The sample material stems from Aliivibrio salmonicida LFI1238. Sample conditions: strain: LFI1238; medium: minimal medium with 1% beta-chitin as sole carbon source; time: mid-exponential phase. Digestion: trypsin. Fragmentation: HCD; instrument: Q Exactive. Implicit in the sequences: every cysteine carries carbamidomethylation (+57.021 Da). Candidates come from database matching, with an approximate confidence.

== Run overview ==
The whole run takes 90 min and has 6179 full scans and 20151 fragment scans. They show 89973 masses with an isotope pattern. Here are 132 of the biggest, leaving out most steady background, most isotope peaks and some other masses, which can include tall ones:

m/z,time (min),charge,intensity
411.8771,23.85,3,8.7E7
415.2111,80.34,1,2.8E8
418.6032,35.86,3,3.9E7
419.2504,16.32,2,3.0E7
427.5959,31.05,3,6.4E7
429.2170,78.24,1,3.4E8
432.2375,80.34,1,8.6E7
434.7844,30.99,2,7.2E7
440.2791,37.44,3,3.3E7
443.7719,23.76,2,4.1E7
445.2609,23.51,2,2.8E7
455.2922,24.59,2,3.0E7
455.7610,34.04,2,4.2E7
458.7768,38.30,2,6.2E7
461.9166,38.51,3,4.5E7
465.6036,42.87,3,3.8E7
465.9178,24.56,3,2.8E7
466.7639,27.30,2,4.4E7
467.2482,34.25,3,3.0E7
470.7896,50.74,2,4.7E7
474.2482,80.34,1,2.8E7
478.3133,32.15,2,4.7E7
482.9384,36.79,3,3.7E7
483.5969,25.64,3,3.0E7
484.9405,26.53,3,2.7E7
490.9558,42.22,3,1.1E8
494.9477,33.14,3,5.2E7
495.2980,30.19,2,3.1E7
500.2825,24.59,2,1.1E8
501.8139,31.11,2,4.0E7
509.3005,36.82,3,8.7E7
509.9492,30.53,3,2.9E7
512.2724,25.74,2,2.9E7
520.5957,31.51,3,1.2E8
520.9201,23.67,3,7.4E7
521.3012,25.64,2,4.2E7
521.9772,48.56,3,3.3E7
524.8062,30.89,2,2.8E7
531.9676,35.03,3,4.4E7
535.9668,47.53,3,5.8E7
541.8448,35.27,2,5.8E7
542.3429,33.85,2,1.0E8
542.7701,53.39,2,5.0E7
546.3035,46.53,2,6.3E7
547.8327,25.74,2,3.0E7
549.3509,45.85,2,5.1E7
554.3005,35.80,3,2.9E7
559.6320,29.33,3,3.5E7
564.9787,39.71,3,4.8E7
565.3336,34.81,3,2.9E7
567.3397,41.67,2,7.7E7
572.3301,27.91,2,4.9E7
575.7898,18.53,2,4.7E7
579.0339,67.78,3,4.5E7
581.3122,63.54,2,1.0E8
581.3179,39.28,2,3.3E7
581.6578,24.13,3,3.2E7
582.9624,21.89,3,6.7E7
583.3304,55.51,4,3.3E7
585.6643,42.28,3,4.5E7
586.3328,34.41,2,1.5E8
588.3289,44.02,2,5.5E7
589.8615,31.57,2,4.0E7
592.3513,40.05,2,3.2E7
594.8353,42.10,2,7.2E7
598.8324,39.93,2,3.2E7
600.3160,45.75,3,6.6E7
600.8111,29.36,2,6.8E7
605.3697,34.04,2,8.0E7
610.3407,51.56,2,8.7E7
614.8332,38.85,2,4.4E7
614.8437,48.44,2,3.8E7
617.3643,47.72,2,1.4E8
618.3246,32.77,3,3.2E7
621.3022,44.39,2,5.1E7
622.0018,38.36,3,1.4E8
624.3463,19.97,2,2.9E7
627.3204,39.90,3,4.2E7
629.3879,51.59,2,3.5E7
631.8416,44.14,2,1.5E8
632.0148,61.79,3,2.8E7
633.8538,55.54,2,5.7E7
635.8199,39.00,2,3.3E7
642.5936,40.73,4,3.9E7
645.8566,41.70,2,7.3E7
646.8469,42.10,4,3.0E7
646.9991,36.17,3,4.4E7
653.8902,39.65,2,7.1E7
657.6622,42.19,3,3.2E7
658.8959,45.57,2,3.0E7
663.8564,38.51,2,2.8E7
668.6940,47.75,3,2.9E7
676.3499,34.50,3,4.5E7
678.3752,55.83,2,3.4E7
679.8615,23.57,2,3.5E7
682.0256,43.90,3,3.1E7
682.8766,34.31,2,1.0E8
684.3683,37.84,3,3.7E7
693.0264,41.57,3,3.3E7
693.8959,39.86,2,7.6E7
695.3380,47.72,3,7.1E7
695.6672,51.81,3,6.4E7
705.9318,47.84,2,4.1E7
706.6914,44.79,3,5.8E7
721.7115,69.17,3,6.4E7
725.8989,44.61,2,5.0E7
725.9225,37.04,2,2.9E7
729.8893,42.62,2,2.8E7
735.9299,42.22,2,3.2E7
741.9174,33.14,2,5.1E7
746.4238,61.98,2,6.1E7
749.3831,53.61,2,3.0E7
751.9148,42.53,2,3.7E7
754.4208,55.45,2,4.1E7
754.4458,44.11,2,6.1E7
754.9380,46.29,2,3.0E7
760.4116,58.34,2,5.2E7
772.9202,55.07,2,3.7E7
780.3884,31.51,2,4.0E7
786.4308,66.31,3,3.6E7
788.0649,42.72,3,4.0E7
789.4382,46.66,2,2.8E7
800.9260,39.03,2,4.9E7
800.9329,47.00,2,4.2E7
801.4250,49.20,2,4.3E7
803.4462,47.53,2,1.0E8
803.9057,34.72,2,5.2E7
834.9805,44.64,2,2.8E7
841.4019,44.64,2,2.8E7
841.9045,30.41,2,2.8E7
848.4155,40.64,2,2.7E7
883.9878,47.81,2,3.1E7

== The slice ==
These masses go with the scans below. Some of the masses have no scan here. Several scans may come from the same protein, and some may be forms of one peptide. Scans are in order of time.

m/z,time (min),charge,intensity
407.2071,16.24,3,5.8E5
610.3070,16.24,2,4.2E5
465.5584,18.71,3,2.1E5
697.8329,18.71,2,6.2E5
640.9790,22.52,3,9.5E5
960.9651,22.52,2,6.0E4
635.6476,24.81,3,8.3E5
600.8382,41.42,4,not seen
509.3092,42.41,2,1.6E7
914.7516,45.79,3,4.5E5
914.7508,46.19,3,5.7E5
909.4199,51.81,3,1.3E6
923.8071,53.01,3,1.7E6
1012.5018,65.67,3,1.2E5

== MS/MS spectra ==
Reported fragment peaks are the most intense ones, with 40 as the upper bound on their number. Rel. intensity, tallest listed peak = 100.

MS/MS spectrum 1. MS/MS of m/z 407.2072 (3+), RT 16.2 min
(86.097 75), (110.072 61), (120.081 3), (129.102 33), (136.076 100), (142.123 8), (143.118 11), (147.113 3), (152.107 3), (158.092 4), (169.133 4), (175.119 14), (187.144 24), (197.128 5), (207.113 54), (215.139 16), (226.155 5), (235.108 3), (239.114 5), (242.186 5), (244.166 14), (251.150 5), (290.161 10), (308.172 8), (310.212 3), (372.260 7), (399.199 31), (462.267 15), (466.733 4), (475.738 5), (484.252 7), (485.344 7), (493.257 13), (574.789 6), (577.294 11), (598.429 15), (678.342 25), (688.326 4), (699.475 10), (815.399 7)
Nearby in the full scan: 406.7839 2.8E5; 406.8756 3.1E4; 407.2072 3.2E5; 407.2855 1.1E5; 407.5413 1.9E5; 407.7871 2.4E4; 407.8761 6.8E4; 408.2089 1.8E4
Assignment: AYGLHTDSSLR
ID confidence: 99%
Alternatives: none
Fragment annotation: 86.097 L/I immonium, 110.072 H immonium, 136.076 Y immonium, 158.092 y1-17, 175.119 y1, 207.113 a2, 235.108 b2, 239.114 internal HT, 251.150 internal LH, 308.172 internal GLH, 399.199 y7-18(2+), 462.267 y4, 484.252 y9-18(2+), 493.257 y9(2+), 574.789 y10(2+), 577.294 y5, 678.342 y6, 815.399 y7
Likely also present: LTLIKPK, 2+, precursor 406.78. Ions: 147.113 y1, 215.139 b2, 244.166 y2, 372.260 y3, 485.344 y4, 598.429 y5, 699.475 y6

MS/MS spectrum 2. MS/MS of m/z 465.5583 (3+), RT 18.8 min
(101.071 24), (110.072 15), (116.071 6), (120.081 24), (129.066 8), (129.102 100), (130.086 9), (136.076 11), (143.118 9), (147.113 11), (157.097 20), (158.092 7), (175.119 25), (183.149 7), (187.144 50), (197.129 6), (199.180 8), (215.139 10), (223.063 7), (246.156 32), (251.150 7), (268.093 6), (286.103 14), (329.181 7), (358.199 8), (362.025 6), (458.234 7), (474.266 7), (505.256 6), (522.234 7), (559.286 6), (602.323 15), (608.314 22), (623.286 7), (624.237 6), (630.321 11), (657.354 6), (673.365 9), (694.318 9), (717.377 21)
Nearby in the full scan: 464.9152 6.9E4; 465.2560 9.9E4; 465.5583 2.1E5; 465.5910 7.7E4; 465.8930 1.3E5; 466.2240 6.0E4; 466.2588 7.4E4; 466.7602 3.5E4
Assignment: GVDSTLQATAM[Oxidation]ER
ID confidence: 90%
Alternatives: none
Fragment annotation: 101.071 Q immonium, 129.102 a2, 157.097 b2, 158.092 y1-17, 175.119 y1, 458.234 y4-64, 522.234 y4, 559.286 y5-64, 623.286 y5, 630.321 y6-64, 694.318 y6
Likely also present: IHGATQIAGAIDAR, 3+, precursor 465.26. Ions: 246.156 y2, 251.150 b2, 474.266 y4, 602.323 y6, 608.314 b6, 673.365 y7

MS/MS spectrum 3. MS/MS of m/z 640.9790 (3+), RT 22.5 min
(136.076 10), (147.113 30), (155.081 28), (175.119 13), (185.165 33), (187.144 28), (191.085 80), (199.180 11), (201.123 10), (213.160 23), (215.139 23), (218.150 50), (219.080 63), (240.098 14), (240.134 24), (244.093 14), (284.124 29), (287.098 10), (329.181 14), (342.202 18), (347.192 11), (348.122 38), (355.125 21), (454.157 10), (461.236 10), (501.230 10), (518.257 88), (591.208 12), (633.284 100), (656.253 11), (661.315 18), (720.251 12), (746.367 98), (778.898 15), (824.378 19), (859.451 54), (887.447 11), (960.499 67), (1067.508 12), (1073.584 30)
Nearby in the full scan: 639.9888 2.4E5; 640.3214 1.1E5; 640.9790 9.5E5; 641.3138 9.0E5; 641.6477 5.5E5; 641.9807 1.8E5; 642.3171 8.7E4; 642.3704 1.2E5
Assignment: M[Oxidation]AEQDEKLTLLDGNEAK
ID confidence: 99%
Alternatives: none
Fragment annotation: 147.113 y1, 155.081 b2-64, 187.144 internal LT-28, 191.085 a2, 201.123 y2-17, 215.139 internal LT, 218.150 y2, 219.080 b2, 244.093 internal QD, 284.124 b3-64, 287.098 internal DGN, 329.181 y3-18, 342.202 internal LLD, 347.192 y3, 348.122 b3, 461.236 y4, 501.230 y5-17, 518.257 y5, 591.208 b5, 633.284 y6, 656.253 b6-64, 720.251 b6, 746.367 y7, 778.898 y14-17(2+), 859.451 y8, 887.447 y16(2+), 960.499 y9, 1073.584 y10

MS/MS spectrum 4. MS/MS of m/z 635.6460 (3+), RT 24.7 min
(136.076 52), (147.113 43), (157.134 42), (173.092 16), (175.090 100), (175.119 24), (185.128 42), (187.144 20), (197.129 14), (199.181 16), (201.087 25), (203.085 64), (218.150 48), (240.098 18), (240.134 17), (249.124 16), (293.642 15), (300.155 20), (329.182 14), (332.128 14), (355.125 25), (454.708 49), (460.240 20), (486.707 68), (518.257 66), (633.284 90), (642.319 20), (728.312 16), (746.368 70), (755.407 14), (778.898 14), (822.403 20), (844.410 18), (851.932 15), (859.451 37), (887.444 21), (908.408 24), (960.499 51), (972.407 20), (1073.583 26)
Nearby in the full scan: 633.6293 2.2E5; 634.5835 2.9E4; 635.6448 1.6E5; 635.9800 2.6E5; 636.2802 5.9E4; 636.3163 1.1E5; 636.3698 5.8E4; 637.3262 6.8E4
Compared with scan 3, the neutral mass is about 16.00 Da lighter. Recurring here: scan 3's y2, y5, y6, y7, y8, y9, y10 and y16(2+). Shifted by that mass: scan 3's b2 to 203.085, b3 to 332.128.
Assignment: MAEQDEKLTLLDGNEAK
ID confidence: 99%
Alternatives: none
Fragment annotation: 147.113 y1, 173.092 internal AE-28, 175.090 a2, 201.087 internal AE, 203.085 b2, 218.150 y2, 329.182 y3-18, 332.128 b3, 518.257 y5, 633.284 y6, 746.368 y7, 778.898 y14-17(2+), 851.932 y15(2+), 859.451 y8, 887.444 y16(2+), 960.499 y9, 1073.583 y10

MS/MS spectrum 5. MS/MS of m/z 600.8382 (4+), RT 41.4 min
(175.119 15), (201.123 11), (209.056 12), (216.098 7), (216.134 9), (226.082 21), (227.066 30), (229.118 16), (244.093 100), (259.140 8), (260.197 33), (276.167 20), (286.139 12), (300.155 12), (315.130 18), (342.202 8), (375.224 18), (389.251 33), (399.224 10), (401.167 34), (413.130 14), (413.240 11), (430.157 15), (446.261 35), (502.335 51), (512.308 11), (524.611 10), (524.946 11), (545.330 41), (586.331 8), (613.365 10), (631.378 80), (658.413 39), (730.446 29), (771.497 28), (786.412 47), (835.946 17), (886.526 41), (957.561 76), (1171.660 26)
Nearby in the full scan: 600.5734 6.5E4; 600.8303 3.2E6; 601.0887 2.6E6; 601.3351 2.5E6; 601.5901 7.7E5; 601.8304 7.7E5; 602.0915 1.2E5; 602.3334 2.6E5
Assignment: SKLDGLLGHHIPSTDVVEILTR
ID confidence: 90%
Alternatives: none
Fragment annotation: 175.119 y1, 216.134 b2, 259.140 y2-17, 276.167 y2, 286.139 internal LDG, 342.202 internal VEI, 389.251 y3, 399.224 internal LDGL, 401.167 internal PSTD, 502.335 y4, 524.611 b15(3+), 524.946 b15(3+) 13C, 586.331 b11(2+), 613.365 y5-18, 631.378 y5, 730.446 y6, 786.412 b15(2+), 835.946 b16(2+), 1171.660 b11

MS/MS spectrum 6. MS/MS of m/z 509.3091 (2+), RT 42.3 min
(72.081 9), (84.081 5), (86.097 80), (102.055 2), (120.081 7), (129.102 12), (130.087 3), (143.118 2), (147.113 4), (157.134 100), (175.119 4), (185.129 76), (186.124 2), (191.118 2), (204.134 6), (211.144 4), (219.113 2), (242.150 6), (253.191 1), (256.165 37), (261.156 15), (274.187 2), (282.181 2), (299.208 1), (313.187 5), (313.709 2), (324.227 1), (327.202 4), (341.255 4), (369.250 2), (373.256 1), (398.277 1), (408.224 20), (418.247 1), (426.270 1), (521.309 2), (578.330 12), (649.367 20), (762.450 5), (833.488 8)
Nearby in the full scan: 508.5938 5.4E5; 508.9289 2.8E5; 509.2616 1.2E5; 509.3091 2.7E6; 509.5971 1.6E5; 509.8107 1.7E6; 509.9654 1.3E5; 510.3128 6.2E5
Assignment: ALAIAGIFGGK
ID confidence: 99%
Alternatives: none
Fragment annotation: 84.081 K-17 immonium, 86.097 L/I immonium, 120.081 F immonium, 129.102 y1-18, 130.087 y1-17, 147.113 y1, 157.134 a2, 185.129 b2, 186.124 y2-18, 204.134 y2, 242.150 internal IAG, 256.165 b3, 261.156 y3, 313.187 internal AIAG, 341.255 a4, 369.250 b4, 408.224 y4, 521.309 y5, 578.330 y6, 649.367 y7, 762.450 y8, 833.488 y9

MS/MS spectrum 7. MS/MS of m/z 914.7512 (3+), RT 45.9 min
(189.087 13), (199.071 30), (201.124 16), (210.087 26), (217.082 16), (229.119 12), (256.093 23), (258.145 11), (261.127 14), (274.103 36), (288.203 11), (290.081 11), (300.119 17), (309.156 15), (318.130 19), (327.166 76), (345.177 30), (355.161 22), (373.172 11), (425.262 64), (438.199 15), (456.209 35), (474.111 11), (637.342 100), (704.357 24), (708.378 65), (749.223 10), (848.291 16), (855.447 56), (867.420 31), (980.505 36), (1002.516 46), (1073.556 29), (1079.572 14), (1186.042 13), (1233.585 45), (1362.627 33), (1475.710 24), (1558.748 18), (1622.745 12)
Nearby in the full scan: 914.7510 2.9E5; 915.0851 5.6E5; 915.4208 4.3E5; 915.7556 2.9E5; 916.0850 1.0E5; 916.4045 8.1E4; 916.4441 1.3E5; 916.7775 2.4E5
Assignment: ESGVTSETTDIM[Oxidation]LECAFFAPDHIR
ID confidence: 99%
Alternatives: none
Fragment annotation: 189.087 a2, 199.071 b2-18, 201.124 internal VT, 217.082 b2, 229.119 internal DI, 256.093 b3-18, 258.145 internal GVT, 261.127 internal IM[Oxidation], 274.103 b3, 288.203 y2, 290.081 internal EC, 300.119 internal TSE-18, 318.130 internal TSE, 345.177 a4, 355.161 b4-18, 373.172 b4, 425.262 y3, 456.209 b5-18, 637.342 y5, 708.378 y6, 855.447 y7, 1002.516 y8, 1073.556 y9, 1233.585 y10, 1362.627 y11, 1475.710 y12, 1558.748 y13-64, 1622.745 y13

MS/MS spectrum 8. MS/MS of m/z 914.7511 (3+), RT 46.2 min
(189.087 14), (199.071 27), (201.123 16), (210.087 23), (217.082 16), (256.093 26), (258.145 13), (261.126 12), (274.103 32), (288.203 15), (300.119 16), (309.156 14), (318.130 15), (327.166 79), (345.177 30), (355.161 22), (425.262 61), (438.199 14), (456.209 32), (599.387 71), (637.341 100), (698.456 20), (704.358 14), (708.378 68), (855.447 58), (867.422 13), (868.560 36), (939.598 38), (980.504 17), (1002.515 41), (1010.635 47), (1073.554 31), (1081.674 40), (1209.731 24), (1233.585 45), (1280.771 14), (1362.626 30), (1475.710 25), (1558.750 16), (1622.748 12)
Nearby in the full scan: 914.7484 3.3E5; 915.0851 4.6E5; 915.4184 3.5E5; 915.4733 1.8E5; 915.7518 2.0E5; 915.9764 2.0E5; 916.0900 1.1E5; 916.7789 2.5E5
The same precursor as scan 7 and at about the same time. Shared peaks include scan 7's y6, y7, y8, y9, y10, y11, y12 and y13.
Assignment: ESGVTSETTDIM[Oxidation]LECAFFAPDHIR
ID confidence: 99%
Alternatives: none
Fragment annotation: 189.087 a2, 199.071 b2-18, 201.123 internal VT, 217.082 b2, 256.093 b3-18, 258.145 internal GVT, 261.126 internal IM[Oxidation], 274.103 b3, 288.203 y2, 300.119 internal TSE-18, 318.130 internal TSE, 345.177 internal SGVT, 355.161 b4-18, 425.262 y3, 456.209 b5-18, 637.341 y5, 708.378 y6, 855.447 y7, 1002.515 y8, 1073.554 y9, 1233.585 y10, 1362.626 y11, 1475.710 y12, 1558.750 y13-64, 1622.748 y13

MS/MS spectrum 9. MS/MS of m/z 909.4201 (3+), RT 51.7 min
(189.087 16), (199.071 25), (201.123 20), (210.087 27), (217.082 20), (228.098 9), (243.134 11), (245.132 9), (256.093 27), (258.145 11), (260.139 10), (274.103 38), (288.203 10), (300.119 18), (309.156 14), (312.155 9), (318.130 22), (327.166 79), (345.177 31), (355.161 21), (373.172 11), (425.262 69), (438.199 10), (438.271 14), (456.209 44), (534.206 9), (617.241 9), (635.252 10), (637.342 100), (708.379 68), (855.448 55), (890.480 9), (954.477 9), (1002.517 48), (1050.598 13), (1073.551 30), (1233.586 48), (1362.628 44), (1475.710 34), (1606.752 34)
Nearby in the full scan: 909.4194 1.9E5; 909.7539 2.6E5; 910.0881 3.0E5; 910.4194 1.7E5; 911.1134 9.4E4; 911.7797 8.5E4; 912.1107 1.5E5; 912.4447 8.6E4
Against scan 8, this peptide measures about 15.99 Da lighter. Recurring here: scan 8's y5, y6, y7, y8, y9, y10, y11 and y12. Moved by the same mass: scan 8's y13 to 1606.752.
Assignment: ESGVTSETTDIMLECAFFAPDHIR
ID confidence: 99%
Alternatives: none
Fragment annotation: 189.087 a2, 199.071 b2-18, 201.123 internal VT, 217.082 b2, 243.134 internal LE, 245.132 internal IM, 256.093 b3-18, 258.145 internal GVT, 274.103 b3, 288.203 y2, 300.119 internal TSE-18, 318.130 internal TSE, 345.177 a4, 355.161 b4-18, 373.172 b4, 425.262 y3, 456.209 b5-18, 534.206 internal MLEC, 637.342 y5, 708.379 y6, 855.448 y7, 1002.517 y8, 1073.551 y9, 1233.586 y10, 1362.628 y11, 1475.710 y12, 1606.752 y13

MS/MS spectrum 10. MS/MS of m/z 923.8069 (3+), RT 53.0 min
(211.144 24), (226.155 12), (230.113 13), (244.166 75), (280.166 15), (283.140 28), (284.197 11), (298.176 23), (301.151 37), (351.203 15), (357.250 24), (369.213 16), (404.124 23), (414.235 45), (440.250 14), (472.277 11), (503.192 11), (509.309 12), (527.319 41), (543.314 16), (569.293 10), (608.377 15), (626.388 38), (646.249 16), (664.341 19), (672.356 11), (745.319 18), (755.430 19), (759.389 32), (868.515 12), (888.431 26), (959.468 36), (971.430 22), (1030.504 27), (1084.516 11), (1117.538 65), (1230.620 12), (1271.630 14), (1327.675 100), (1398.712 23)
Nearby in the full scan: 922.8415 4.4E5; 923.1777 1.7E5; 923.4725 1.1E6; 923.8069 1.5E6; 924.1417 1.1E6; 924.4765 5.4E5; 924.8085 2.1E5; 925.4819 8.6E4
Assignment: ATQLLVELCGGEVAPISAAESEADLPK isolated at M+1
ID confidence: 99%
Alternatives: none
Fragment annotation: 211.144 internal PI, 226.155 y2-18, 230.113 internal TQ, 244.166 y2, 280.166 internal PIS-18, 283.140 b3-18, 298.176 internal PIS, 301.151 b3, 357.250 y3, 369.213 internal APIS, 404.124 internal CGGE, 414.235 b4, 440.250 internal PISAA, 472.277 y4, 509.309 b5-18, 527.319 b5, 543.314 y5, 569.293 internal PISAAE, 608.377 b6-18, 626.388 b6, 664.341 y13(2+), 672.356 y6, 755.430 b7, 759.389 y7, 868.515 b8, 888.431 y8, 959.468 y9, 1030.504 y10, 1117.538 y11, 1230.620 y12, 1271.630 b12, 1327.675 y13, 1398.712 y14

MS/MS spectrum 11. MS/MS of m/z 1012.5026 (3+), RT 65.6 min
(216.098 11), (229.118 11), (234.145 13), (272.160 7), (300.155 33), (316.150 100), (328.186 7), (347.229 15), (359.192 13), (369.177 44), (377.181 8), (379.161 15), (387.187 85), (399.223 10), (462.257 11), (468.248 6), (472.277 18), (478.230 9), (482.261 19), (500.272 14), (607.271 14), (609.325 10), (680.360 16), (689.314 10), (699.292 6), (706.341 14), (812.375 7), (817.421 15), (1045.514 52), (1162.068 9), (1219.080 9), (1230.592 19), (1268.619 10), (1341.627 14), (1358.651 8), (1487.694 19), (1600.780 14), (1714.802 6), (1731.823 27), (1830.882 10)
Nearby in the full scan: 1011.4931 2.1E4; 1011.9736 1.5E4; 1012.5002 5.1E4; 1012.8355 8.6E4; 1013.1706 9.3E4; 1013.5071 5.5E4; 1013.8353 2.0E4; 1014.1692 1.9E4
Assignment: SIDAIVDITNYVMLEQGQPMHAFDLSK
ID confidence: 99%
Alternatives: none
Fragment annotation: 216.098 internal TN, 229.118 internal ID, 234.145 y2, 300.155 internal IDA, 316.150 b3, 328.186 internal IVD, 347.229 y3, 359.192 a4, 369.177 b4-18, 377.181 internal NYV, 379.161 internal TNY, 387.187 b4, 399.223 internal DAIV, 462.257 y4, 472.277 a5, 478.230 internal TNYV, 482.261 b5-18, 500.272 b5, 609.325 y5, 680.360 y6, 699.292 internal PMHAFD, 817.421 y7, 1045.514 y9, 1219.080 y21(2+), 1230.592 y11, 1268.619 y22(2+), 1341.627 y12-17, 1358.651 y12, 1487.694 y13, 1600.780 y14, 1714.802 y15-17, 1731.823 y15, 1830.882 y16

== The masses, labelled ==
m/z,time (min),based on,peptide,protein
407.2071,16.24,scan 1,AYGLHTDSSLR,pheT
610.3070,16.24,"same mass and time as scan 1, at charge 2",AYGLHTDSSLR,pheT
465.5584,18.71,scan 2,GVDSTLQATAM[Oxidation]ER,pheT
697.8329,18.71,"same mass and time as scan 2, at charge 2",GVDSTLQATAM[Oxidation]ER,pheT
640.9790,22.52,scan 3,M[Oxidation]AEQDEKLTLLDGNEAK,pheT
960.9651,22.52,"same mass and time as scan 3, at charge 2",M[Oxidation]AEQDEKLTLLDGNEAK,pheT
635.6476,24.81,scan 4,MAEQDEKLTLLDGNEAK,pheT
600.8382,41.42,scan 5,SKLDGLLGHHIPSTDVVEILTR,pheT
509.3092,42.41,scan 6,ALAIAGIFGGK,pheT
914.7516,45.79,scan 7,ESGVTSETTDIM[Oxidation]LECAFFAPDHIR,pheT
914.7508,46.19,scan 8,ESGVTSETTDIM[Oxidation]LECAFFAPDHIR,pheT
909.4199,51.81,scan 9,ESGVTSETTDIMLECAFFAPDHIR,pheT
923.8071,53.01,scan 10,ATQLLVELCGGEVAPISAAESEADLPK isolated at M+1,pheT
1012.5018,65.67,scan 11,SIDAIVDITNYVMLEQGQPMHAFDLSK,pheT

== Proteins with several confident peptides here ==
- Scans 1, 2, 3, 4, 5, 6, 7, 8, 9, 10 and 11: 8 peptides of Phenylalanine--tRNA ligase beta subunit (pheT, B6EN07). These scans cover residues 245-271, 280-296, 310-344, 349-359, 363-402 and 411-432 of its 795 residues.